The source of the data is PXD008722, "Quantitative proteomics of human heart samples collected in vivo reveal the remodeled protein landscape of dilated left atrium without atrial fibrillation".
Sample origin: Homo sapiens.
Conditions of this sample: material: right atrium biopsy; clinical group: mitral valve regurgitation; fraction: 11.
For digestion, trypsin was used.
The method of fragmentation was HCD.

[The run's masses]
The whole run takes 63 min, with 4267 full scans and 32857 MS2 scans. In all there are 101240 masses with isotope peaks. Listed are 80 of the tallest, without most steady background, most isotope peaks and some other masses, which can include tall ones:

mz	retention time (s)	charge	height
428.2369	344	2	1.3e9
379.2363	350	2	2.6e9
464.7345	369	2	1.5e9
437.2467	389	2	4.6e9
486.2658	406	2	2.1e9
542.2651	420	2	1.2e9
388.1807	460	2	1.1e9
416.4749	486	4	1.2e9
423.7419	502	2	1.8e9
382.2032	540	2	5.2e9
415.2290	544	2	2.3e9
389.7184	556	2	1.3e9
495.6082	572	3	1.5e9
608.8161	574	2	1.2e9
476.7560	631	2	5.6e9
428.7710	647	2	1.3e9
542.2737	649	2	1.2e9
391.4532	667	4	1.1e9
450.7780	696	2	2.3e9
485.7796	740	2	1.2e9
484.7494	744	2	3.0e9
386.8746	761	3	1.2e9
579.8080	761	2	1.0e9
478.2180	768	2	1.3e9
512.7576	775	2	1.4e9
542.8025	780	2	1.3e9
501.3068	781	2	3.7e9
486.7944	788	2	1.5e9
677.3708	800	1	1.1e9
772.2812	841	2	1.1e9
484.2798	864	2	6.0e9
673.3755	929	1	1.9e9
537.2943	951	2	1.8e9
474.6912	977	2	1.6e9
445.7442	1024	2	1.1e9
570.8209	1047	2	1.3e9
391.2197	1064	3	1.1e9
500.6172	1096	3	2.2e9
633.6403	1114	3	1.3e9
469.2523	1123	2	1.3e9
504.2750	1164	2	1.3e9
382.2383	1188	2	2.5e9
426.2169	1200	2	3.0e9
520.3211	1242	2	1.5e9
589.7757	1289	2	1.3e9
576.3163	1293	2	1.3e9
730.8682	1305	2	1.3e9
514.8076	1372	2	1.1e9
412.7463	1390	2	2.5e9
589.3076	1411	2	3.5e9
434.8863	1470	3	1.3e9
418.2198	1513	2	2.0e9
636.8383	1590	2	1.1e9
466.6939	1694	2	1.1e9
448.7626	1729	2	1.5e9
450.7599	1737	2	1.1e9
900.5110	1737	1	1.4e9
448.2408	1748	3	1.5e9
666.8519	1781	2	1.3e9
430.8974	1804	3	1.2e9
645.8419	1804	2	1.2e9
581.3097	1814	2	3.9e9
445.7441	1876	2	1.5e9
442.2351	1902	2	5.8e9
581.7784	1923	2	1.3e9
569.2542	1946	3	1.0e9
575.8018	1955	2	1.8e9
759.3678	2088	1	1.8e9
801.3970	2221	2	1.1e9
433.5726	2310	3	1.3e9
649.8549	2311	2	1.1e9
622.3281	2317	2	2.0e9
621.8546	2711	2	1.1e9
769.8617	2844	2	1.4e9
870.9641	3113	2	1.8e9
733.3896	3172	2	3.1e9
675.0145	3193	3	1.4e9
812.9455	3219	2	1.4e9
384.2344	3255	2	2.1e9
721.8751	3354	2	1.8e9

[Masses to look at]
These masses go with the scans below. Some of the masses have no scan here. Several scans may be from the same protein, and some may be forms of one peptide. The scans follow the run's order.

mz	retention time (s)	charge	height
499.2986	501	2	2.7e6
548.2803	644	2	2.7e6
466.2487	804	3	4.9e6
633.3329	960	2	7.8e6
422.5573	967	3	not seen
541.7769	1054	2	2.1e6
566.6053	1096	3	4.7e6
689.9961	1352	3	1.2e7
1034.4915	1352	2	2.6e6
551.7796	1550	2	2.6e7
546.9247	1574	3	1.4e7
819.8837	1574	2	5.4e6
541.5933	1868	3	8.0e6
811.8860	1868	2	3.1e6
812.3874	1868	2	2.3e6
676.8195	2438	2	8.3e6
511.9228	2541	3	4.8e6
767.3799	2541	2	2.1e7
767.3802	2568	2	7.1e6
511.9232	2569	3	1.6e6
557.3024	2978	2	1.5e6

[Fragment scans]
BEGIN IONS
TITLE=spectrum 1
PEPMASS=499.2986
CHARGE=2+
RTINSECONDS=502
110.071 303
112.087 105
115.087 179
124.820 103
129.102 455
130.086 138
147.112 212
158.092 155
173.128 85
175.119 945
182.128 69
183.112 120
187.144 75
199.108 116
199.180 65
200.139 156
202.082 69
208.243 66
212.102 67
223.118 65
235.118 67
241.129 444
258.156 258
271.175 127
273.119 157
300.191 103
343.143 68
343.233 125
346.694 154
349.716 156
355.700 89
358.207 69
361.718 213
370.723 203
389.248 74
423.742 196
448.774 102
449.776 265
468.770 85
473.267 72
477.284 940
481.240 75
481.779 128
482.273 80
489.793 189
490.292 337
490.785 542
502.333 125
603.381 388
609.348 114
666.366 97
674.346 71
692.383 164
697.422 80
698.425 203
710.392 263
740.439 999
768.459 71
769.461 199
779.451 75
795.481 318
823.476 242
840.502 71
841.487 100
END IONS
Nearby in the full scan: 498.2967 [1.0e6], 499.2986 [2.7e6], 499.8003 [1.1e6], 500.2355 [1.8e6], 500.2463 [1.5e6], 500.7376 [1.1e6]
Match: TRHTLTIR, probability 0.99
Peak identities:
175.119 y1
389.248 y3
502.333 y4
603.381 y5
740.439 y6
370.723 y6^2+
448.774 y7^2+
258.156 b2
609.348 b5
710.392 b6
355.700 b6^2+
823.476 b7
158.092 y1-NH3
271.175 y2-NH3
361.718 y6-H2O^2+
241.129 b2-NH3
692.383 b6-H2O
346.694 b6-H2O^2+
795.481 a7
490.292 prec-H2O^2+
490.785 prec-NH3^2+
110.071 imm(H)
112.087 imm(R-NH3)

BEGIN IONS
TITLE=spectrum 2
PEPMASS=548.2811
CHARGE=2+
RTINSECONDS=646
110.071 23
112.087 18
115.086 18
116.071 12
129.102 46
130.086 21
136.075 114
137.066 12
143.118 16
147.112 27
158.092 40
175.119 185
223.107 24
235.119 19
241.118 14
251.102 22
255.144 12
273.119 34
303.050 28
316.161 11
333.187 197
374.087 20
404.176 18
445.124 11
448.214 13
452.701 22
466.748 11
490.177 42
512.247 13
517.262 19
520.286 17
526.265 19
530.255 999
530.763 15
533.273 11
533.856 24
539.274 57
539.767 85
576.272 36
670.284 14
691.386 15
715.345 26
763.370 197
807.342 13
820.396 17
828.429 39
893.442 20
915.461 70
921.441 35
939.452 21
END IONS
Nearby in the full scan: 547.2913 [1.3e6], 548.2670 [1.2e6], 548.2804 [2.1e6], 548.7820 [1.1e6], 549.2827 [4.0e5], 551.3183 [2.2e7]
Match: YSLRQDGTR, probability 0.99
Peak identities:
175.119 y1
333.187 y3
448.214 y4
576.272 y5
466.748 y8^2+
251.102 b2
520.286 b4
763.370 b6
820.396 b7
921.441 b8
158.092 y1-NH3
316.161 y3-NH3
715.345 y6-NH3
828.429 y7-NH3
915.461 y8-NH3
223.107 a2
893.442 a8
539.274 prec-H2O^2+
539.767 prec-NH3^2+
112.087 imm(R-NH3)
136.075 imm(Y)

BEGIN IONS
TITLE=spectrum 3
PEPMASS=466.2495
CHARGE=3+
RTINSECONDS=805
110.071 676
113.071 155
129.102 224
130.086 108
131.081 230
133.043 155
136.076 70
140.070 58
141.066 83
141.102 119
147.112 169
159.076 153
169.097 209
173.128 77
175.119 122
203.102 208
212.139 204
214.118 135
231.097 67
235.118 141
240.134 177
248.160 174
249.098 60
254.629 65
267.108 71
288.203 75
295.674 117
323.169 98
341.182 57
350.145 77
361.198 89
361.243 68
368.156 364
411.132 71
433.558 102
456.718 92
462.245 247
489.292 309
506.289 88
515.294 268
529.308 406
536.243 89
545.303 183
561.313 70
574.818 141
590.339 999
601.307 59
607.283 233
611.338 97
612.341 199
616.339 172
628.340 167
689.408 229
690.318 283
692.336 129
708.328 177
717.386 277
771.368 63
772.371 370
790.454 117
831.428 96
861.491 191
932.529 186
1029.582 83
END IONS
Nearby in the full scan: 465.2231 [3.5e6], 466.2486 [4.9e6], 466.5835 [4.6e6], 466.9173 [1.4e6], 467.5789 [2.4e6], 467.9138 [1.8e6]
Match: TEHPAATVTWRK, probability 0.99
Peak identities:
147.112 y1
489.292 y3
590.339 y4
295.674 y4^2+
689.408 y5
790.454 y6
861.491 y7
932.529 y8
1029.582 y9
515.294 y9^2+
231.097 b2
368.156 b3
536.243 b5
607.283 b6
708.328 b7
129.102 y1-H2O
130.086 y1-NH3
506.289 y9-H2O^2+
574.818 y10-H2O^2+
350.145 b3-H2O
690.318 b7-H2O
203.102 a2
141.102 internal-PA-CO
169.097 internal-PA
235.118 internal-HP
240.134 internal-PAA
249.098 internal-EH-H2O
267.108 internal-EH
341.182 internal-PAAT
110.071 imm(H)

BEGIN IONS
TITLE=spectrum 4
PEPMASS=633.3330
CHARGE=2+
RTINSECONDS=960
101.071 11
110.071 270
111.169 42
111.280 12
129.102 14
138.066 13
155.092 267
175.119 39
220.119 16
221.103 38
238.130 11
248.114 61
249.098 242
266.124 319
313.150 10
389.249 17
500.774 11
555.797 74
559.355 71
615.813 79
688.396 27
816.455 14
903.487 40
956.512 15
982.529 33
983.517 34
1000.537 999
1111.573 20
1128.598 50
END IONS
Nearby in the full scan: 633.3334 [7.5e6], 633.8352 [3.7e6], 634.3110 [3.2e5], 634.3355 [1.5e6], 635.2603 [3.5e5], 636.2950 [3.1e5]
Match: HQPSQEGLTLR, probability 0.99
Peak identities:
175.119 y1
389.249 y3
559.355 y5
688.396 y6
816.455 y7
903.487 y8
1000.537 y9
500.774 y9^2+
1128.598 y10
266.124 b2
982.529 y9-H2O
983.517 y9-NH3
1111.573 y10-NH3
555.797 y10-H2O^2+
248.114 b2-H2O
249.098 b2-NH3
238.130 a2
313.150 internal-QPS
101.071 imm(Q)
110.071 imm(H)

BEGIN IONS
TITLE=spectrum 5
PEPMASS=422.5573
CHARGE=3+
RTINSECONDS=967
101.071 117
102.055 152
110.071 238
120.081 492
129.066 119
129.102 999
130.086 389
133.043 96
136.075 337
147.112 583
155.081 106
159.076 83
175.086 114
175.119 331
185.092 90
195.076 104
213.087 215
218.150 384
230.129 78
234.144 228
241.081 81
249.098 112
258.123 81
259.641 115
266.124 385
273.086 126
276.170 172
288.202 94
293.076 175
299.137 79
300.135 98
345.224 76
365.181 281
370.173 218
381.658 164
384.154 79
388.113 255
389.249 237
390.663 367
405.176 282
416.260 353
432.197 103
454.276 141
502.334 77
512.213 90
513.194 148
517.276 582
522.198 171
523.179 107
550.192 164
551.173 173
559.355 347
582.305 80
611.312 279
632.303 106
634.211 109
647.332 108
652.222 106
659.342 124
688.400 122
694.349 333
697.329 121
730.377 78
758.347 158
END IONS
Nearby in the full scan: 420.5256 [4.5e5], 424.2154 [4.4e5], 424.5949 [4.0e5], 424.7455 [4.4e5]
The same neutral mass as scan 4, at another charge and at about the same time. Shared peaks include scan 4's b2, y1, y3, y5 and y6.
Match: HQPSQEGLTLR, probability 0.99
Peak identities:
175.119 y1
288.202 y2
389.249 y3
502.334 y4
559.355 y5
688.400 y6
266.124 b2
249.098 b2-NH3
432.197 b4-H2O
101.071 imm(Q)
102.055 imm(E)
110.071 imm(H)

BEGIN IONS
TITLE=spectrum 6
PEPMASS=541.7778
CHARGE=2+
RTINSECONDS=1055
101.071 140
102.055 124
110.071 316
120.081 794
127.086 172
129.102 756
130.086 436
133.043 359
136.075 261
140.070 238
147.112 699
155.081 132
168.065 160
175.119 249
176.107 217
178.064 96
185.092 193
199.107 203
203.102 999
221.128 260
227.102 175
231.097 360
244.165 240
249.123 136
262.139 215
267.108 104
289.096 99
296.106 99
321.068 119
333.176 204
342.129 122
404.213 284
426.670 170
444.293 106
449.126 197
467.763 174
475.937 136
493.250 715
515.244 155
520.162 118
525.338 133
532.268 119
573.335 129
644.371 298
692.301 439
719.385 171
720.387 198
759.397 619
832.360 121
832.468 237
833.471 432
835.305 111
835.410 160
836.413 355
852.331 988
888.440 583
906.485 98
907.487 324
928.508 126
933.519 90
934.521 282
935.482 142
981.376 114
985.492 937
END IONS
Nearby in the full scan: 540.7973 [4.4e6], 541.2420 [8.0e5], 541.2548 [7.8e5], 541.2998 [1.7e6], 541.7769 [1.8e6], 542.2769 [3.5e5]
Match: PPEDAEVVAR, probability 0.99
Peak identities:
175.119 y1
444.293 y4
573.335 y5
644.371 y6
759.397 y7
888.440 y8
985.492 y9
493.250 y9^2+
342.129 internal-PED
102.055 imm(E)

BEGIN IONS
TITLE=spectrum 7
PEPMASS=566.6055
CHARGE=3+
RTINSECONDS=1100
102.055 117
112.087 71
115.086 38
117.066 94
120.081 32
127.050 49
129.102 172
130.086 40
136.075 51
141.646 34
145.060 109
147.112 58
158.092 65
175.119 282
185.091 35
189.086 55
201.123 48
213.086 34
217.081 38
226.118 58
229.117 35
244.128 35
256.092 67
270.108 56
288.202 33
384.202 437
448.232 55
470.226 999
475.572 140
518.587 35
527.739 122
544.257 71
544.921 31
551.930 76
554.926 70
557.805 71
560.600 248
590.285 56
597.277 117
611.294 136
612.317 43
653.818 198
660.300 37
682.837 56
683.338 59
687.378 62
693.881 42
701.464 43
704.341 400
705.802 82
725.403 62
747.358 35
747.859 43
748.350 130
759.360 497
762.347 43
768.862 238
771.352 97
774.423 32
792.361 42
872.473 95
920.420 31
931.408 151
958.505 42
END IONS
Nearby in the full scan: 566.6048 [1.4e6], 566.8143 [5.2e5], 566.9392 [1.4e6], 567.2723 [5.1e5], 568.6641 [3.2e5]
Match: GSETLRDGDRYC(cam)LR, probability 0.99
Peak identities:
175.119 y1
288.202 y2
448.232 y3
611.294 y4
384.202 y5^2+
470.226 y7^2+
527.739 y8^2+
475.572 y11^3+
518.587 y12^3+
145.060 b2
759.360 b7
931.408 b9
544.257 b10^2+
705.802 b12^2+
762.347 b13^2+
158.092 y1-NH3
597.277 y9-NH3^2+
653.818 y10-NH3^2+
704.341 y11-NH3^2+
768.862 y12-NH3^2+
127.050 b2-H2O
256.092 b3-H2O
117.066 a2
560.600 prec-H2O^3+
189.086 internal-SE-CO
217.081 internal-SE
102.055 imm(E)
112.087 imm(R-NH3)
136.075 imm(Y)

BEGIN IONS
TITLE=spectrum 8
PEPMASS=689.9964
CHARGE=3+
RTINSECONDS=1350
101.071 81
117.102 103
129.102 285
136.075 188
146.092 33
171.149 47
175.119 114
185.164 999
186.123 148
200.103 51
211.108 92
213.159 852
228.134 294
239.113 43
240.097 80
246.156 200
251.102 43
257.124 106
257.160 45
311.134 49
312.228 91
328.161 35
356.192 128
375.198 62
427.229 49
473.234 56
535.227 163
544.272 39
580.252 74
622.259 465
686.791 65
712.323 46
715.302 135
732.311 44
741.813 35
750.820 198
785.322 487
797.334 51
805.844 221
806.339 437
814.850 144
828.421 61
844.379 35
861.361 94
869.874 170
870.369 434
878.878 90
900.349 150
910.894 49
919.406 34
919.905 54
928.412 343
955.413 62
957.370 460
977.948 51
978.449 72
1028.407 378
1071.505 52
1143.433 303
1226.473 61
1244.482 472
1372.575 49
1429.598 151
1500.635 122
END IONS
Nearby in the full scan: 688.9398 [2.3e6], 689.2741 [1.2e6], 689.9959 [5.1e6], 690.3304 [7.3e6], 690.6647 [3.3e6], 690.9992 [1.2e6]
Match: LVVQQAGKTDAGDYSC(cam)EAR, probability 0.99
Peak identities:
175.119 y1
246.156 y2
375.198 y3
535.227 y4
622.259 y5
785.322 y6
900.349 y7
957.370 y8
1028.407 y9
1143.433 y10
1244.482 y11
1372.575 y12
686.791 y12^2+
1429.598 y13
715.302 y13^2+
1500.635 y14
750.820 y14^2+
814.850 y15^2+
878.878 y16^2+
928.412 y17^2+
977.948 y18^2+
213.159 b2
312.228 b3
1226.473 y11-H2O
741.813 y14-H2O^2+
805.844 y15-H2O^2+
806.339 y15-NH3^2+
869.874 y16-H2O^2+
870.369 y16-NH3^2+
919.406 y17-H2O^2+
919.905 y17-NH3^2+
185.164 a2
186.123 internal-GK
200.103 internal-QA
228.134 internal-VQ
251.102 internal-YS
257.124 internal-QQ
257.160 internal-AGK
328.161 internal-QQA
356.192 internal-VQQ
427.229 internal-VQQA
101.071 imm(Q)
136.075 imm(Y)
978.449 y18^2+ 13C

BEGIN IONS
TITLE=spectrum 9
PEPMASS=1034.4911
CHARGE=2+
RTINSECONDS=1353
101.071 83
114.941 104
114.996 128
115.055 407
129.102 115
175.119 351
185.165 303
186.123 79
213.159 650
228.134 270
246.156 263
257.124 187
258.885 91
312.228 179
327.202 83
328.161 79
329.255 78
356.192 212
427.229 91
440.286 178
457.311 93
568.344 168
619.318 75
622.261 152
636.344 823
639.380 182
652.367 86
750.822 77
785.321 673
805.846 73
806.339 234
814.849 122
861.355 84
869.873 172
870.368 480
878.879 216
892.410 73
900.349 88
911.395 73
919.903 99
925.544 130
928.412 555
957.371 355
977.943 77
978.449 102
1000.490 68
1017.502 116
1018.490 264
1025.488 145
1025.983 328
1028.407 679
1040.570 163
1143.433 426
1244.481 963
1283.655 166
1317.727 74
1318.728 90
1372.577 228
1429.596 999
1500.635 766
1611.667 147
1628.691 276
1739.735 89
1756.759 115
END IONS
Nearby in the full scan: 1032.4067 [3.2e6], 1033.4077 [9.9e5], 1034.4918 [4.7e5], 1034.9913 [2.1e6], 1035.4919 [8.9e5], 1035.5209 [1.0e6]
Same neutral mass as scan 8, at another charge and at about the same time. Recurring here: scan 8's y12, y13, y14, y14^2+, y15^2+, y16^2+, y17^2+ and y18^2+.
Match: LVVQQAGKTDAGDYSC(cam)EAR, probability 0.99
Peak identities:
175.119 y1
246.156 y2
622.261 y5
785.321 y6
900.349 y7
957.371 y8
1028.407 y9
1143.433 y10
1244.481 y11
1372.577 y12
1429.596 y13
1500.635 y14
750.822 y14^2+
1628.691 y15
814.849 y15^2+
1756.759 y16
878.879 y16^2+
928.412 y17^2+
977.943 y18^2+
213.159 b2
312.228 b3
440.286 b4
568.344 b5
639.380 b6
925.544 b9
1040.570 b10
1283.655 b13
1611.667 y15-NH3
805.846 y15-H2O^2+
806.339 y15-NH3^2+
1739.735 y16-NH3
869.873 y16-H2O^2+
870.368 y16-NH3^2+
919.903 y17-NH3^2+
185.165 a2
1025.488 prec-H2O^2+
1025.983 prec-NH3^2+
186.123 internal-GK
228.134 internal-VQ
257.124 internal-QQ
327.202 internal-VVQ
328.161 internal-QQA
356.192 internal-VQQ
427.229 internal-VQQA
101.071 imm(Q)
978.449 y18^2+ 13C

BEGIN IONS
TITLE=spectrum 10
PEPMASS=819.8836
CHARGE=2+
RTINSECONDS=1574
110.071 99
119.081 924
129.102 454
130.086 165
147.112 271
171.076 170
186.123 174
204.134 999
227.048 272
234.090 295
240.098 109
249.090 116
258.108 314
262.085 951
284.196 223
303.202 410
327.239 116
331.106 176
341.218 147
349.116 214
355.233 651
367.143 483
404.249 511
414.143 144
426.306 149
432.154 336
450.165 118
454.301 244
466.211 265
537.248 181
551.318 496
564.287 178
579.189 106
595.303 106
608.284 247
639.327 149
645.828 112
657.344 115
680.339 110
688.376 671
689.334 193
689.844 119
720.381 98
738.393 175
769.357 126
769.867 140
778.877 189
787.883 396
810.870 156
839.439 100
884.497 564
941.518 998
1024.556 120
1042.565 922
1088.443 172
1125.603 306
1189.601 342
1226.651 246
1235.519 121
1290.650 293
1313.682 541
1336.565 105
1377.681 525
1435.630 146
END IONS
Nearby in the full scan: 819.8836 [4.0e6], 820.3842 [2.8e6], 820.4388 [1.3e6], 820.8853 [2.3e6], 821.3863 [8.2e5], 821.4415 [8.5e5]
Match: TC(cam)STM(ox)TGPVHFTVGK, probability 0.99
Peak identities:
147.112 y1
204.134 y2
303.202 y3
404.249 y4
551.318 y5
688.376 y6
884.497 y8
941.518 y9
1042.565 y10
1189.601 y11
595.303 y11^2+
1290.650 y12
645.828 y12^2+
1377.681 y13
769.357 y14^2+
262.085 b2
349.116 b3
450.165 b4
1088.443 b10
1235.519 b11
1336.565 b12
1435.630 b13
129.102 y1-H2O
130.086 y1-NH3
186.123 y2-H2O
1024.556 y10-H2O
1125.603 y11-CH4SO
1226.651 y12-CH4SO
1313.682 y13-CH4SO
680.339 y13-H2O^2+
331.106 b3-H2O
432.154 b4-H2O
579.189 b5-H2O
234.090 a2
787.883 prec-CH4SO^2+
810.870 prec-H2O^2+
249.090 internal-TM(ox)
110.071 imm(H)

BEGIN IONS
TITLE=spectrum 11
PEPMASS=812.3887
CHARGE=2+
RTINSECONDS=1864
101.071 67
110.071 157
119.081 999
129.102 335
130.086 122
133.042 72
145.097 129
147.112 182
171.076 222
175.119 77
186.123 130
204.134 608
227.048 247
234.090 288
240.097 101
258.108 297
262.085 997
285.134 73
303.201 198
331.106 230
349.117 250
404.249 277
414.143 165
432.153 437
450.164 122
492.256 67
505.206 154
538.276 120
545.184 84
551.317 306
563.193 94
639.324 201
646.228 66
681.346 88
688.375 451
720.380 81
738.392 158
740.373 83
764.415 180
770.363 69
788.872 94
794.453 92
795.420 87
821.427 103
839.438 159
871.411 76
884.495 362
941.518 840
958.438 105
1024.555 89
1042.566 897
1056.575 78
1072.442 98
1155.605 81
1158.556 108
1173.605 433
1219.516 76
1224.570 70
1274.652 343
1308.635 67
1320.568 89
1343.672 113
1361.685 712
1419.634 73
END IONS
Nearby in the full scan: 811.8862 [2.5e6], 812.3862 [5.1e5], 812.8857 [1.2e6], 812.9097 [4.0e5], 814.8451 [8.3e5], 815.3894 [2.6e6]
Match: TC(cam)STMTGPVHFTVGK isolated at M+1, probability 0.99
Peak identities:
147.112 y1
204.134 y2
303.201 y3
404.249 y4
551.317 y5
688.375 y6
884.495 y8
941.518 y9
1042.566 y10
1173.605 y11
1274.652 y12
1361.685 y13
681.346 y13^2+
262.085 b2
349.117 b3
450.164 b4
1219.516 b11
1320.568 b12
1419.634 b13
129.102 y1-H2O
130.086 y1-NH3
186.123 y2-H2O
1024.555 y10-H2O
1155.605 y11-H2O
1343.672 y13-H2O
331.106 b3-H2O
432.153 b4-H2O
563.193 b5-H2O
234.090 a2
285.134 internal-HF
110.071 imm(H)
133.042 imm(C(cam))

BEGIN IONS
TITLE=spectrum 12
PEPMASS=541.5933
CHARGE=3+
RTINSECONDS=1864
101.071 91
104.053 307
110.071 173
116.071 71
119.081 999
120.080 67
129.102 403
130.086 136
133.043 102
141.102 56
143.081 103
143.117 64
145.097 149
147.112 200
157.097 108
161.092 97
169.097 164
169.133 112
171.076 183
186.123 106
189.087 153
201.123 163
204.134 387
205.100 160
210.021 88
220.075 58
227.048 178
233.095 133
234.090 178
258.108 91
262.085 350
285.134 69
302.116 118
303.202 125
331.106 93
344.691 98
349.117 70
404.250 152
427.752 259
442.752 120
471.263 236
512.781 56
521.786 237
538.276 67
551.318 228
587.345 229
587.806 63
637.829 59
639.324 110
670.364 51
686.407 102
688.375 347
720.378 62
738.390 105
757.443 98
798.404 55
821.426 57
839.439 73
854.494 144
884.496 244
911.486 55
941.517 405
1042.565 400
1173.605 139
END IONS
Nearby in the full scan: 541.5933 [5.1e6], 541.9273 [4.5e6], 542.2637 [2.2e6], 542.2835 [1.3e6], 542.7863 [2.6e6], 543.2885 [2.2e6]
Compared with scan 10, the neutral mass is about 15.99 Da lighter. Shared peaks include scan 10's y2, y3, y4, y5, y6, y8, y9 and y10. Shifted by that mass, divided by the ion's charge: scan 10's y11 to 1173.605, y12^2+ to 637.829.
Match: TC(cam)STMTGPVHFTVGK, probability 0.99
Peak identities:
147.112 y1
204.134 y2
303.202 y3
404.250 y4
551.318 y5
688.375 y6
344.691 y6^2+
884.496 y8
442.752 y8^2+
941.517 y9
471.263 y9^2+
1042.565 y10
521.786 y10^2+
1173.605 y11
637.829 y12^2+
262.085 b2
349.117 b3
129.102 y1-H2O
130.086 y1-NH3
186.123 y2-H2O
670.364 y6-H2O
512.781 y10-H2O^2+
331.106 b3-H2O
234.090 a2
157.097 internal-VG
161.092 internal-ST-CO
171.076 internal-ST-H2O
189.087 internal-ST
201.123 internal-TV
205.100 internal-TM-CO
233.095 internal-TM
285.134 internal-HF
104.053 imm(M)
110.071 imm(H)
120.080 imm(F)
133.043 imm(C(cam))

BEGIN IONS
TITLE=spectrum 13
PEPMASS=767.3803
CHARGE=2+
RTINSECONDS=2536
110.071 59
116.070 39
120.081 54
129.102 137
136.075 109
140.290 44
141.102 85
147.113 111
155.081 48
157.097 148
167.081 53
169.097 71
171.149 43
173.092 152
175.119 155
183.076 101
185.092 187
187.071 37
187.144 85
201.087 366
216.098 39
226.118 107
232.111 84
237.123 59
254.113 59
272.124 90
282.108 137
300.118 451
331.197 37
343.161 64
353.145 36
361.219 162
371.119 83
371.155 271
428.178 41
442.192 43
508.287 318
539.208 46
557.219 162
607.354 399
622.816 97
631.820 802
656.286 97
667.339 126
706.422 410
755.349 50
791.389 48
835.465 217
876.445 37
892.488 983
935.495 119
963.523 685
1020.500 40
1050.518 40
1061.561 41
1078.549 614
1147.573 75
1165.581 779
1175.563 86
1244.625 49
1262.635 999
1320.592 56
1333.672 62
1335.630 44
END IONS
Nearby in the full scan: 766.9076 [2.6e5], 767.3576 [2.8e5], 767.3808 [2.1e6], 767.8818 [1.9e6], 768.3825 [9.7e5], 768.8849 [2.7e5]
Match: EAAPSDAGEVVFSVR, probability 0.99
Peak identities:
175.119 y1
361.219 y3
508.287 y4
607.354 y5
706.422 y6
835.465 y7
892.488 y8
963.523 y9
1078.549 y10
1165.581 y11
1262.635 y12
631.820 y12^2+
1333.672 y13
667.339 y13^2+
201.087 b2
272.124 b3
1147.573 y11-H2O
1244.625 y12-H2O
622.816 y12-H2O^2+
183.076 b2-H2O
254.113 b3-H2O
173.092 a2
141.102 internal-AP-CO
157.097 internal-PS-CO
167.081 internal-PS-H2O
169.097 internal-AP
185.092 internal-PS
187.071 internal-DA
282.108 internal-PSD-H2O
300.118 internal-PSD
371.155 internal-APSD
428.178 internal-PSDAG
557.219 internal-PSDAGE
120.081 imm(F)

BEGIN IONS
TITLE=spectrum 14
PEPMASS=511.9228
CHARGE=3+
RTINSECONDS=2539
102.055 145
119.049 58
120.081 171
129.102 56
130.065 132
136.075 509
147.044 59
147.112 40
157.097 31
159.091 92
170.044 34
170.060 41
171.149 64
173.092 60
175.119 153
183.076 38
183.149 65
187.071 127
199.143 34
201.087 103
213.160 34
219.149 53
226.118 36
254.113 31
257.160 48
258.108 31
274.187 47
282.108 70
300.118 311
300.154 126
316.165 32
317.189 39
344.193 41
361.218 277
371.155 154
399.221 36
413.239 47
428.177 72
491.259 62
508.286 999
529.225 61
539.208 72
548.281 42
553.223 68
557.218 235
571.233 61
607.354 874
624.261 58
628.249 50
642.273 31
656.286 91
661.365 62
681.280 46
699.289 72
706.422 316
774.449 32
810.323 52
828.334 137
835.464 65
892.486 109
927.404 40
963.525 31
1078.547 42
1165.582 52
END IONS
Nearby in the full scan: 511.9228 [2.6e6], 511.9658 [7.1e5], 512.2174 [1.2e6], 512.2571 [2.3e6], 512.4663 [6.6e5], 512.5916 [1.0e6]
Same neutral mass as scan 13, in a different charge state and at about the same time. The peaks in common include that scan's y4, y5, y6, y7, y8, y9, y10 and y11.
Match: EAAPSDAGEVVFSVR, probability 0.99
Peak identities:
175.119 y1
274.187 y2
361.218 y3
508.286 y4
607.354 y5
706.422 y6
835.464 y7
892.486 y8
963.525 y9
1078.547 y10
1165.582 y11
201.087 b2
571.233 b6
642.273 b7
699.289 b8
828.334 b9
927.404 b10
257.160 y2-NH3
344.193 y3-NH3
491.259 y4-NH3
183.076 b2-H2O
254.113 b3-H2O
553.223 b6-H2O
624.261 b7-H2O
681.280 b8-H2O
810.323 b9-H2O
102.055 a1
173.092 a2
171.149 internal-VV-CO
187.071 internal-DA
199.143 internal-VV
258.108 internal-AGE
282.108 internal-PSD-H2O
300.118 internal-PSD
371.155 internal-APSD
428.177 internal-PSDAG
557.218 internal-PSDAGE
120.081 imm(F)

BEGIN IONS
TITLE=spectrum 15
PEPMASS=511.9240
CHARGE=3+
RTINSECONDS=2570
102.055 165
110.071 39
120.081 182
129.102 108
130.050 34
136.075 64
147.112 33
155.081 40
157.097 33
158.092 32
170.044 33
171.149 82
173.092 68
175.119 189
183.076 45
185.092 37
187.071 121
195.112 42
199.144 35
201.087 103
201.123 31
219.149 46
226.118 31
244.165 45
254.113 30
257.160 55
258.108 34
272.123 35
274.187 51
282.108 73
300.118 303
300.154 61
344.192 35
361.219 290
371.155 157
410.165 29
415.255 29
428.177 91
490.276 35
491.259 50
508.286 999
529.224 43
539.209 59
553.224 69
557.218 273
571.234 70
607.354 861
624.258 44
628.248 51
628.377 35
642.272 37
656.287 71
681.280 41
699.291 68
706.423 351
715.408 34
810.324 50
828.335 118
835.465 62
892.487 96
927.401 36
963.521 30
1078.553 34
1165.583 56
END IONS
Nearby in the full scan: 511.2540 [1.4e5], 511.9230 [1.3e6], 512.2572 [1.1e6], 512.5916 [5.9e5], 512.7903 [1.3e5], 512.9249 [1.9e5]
Same precursor as scan 14. The peaks in common include scan 14's y4, y5, y6, y7, y8, y9, y10 and y11.
Match: EAAPSDAGEVVFSVR, probability 0.99
Peak identities:
175.119 y1
274.187 y2
361.219 y3
508.286 y4
607.354 y5
706.423 y6
835.465 y7
892.487 y8
963.521 y9
1078.553 y10
1165.583 y11
201.087 b2
272.123 b3
571.234 b6
642.272 b7
699.291 b8
828.335 b9
927.401 b10
158.092 y1-NH3
257.160 y2-NH3
344.192 y3-NH3
490.276 y4-H2O
491.259 y4-NH3
183.076 b2-H2O
254.113 b3-H2O
553.224 b6-H2O
624.258 b7-H2O
681.280 b8-H2O
810.324 b9-H2O
102.055 a1
173.092 a2
157.097 internal-PS-CO
171.149 internal-VV-CO
185.092 internal-PS
187.071 internal-DA
199.144 internal-VV
258.108 internal-AGE
282.108 internal-PSD-H2O
300.118 internal-PSD
371.155 internal-APSD
428.177 internal-PSDAG
557.218 internal-PSDAGE
120.081 imm(F)

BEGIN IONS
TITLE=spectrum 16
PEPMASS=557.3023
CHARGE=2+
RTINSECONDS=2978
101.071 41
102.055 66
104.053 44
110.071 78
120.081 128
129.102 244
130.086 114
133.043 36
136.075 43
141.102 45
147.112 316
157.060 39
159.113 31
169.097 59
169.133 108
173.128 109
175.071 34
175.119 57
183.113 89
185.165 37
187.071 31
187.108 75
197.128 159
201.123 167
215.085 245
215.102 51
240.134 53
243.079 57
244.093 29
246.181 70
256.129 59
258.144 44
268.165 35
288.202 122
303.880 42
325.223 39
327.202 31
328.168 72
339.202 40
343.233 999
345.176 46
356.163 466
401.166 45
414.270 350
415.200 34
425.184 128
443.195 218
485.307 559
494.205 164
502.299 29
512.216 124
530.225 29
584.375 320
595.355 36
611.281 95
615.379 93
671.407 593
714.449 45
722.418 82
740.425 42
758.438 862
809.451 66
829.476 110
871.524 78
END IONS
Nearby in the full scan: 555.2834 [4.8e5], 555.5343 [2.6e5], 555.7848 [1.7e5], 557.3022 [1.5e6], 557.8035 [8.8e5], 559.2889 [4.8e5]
Match: C(pyrocam)VLSSVAAPVK, probability 0.75
Peak identities:
147.112 y1
246.181 y2
343.233 y3
414.270 y4
485.307 y5
584.375 y6
671.407 y7
758.438 y8
871.524 y9
243.079 b2
356.163 b3
443.195 b4
530.225 b5
129.102 y1-H2O
130.086 y1-NH3
325.223 y3-H2O
327.202 y7-H2O^2+
740.425 y8-H2O
425.184 b4-H2O
512.216 b5-H2O
611.281 b6-H2O
215.085 a2
328.168 a3
415.200 a4
141.102 internal-AP-CO
157.060 internal-SS-H2O
159.113 internal-SV-CO
169.097 internal-AP
169.133 internal-PV-CO
173.128 internal-LS-CO
175.071 internal-SS
183.113 internal-LS-H2O
187.108 internal-SV
197.128 internal-PV
201.123 internal-LS
240.134 internal-AAP
258.144 internal-SVA
268.165 internal-APV
339.202 internal-VAAP
345.176 internal-SSVA

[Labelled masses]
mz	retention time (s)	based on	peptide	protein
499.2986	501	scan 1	TRHTLTIR	OBSCN
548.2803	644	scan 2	YSLRQDGTR	OBSCN
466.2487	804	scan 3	TEHPAATVTWRK	OBSCN
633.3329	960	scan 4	HQPSQEGLTLR	OBSCN
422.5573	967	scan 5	HQPSQEGLTLR	OBSCN
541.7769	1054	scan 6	PPEDAEVVAR	OBSCN
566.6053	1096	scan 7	GSETLRDGDRYC(cam)LR	OBSCN
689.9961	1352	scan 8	LVVQQAGKTDAGDYSC(cam)EAR	OBSCN
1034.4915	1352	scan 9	LVVQQAGKTDAGDYSC(cam)EAR	OBSCN
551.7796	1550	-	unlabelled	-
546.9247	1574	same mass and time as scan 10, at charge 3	TC(cam)STM(ox)TGPVHFTVGK	OBSCN
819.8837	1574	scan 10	TC(cam)STM(ox)TGPVHFTVGK	OBSCN
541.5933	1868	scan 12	TC(cam)STMTGPVHFTVGK	OBSCN
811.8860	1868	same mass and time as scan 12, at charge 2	TC(cam)STMTGPVHFTVGK	OBSCN
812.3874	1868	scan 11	TC(cam)STMTGPVHFTVGK isolated at M+1	OBSCN
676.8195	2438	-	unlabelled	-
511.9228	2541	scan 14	EAAPSDAGEVVFSVR	OBSCN
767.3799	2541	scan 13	EAAPSDAGEVVFSVR	OBSCN
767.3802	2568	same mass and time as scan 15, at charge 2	EAAPSDAGEVVFSVR	OBSCN
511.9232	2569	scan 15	EAAPSDAGEVVFSVR	OBSCN
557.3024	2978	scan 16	C(pyrocam)VLSSVAAPVK (uncertain)	OBSCN, if the peptide is right

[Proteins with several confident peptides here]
- Scans 1, 2, 3, 4, 5, 6, 7, 8, 9, 10, 11, 12, 13, 14 and 15: 9 peptides of Obscurin (OBSCN, Q5VST9). These scans cover residues 664-671, 1039-1057, 2441-2455, 2798-2812, 2939-2950, 2961-2971, 3308-3321, 3846-3854 and 4525-4534 of its 7968 residues. Scan 16 may belong here too.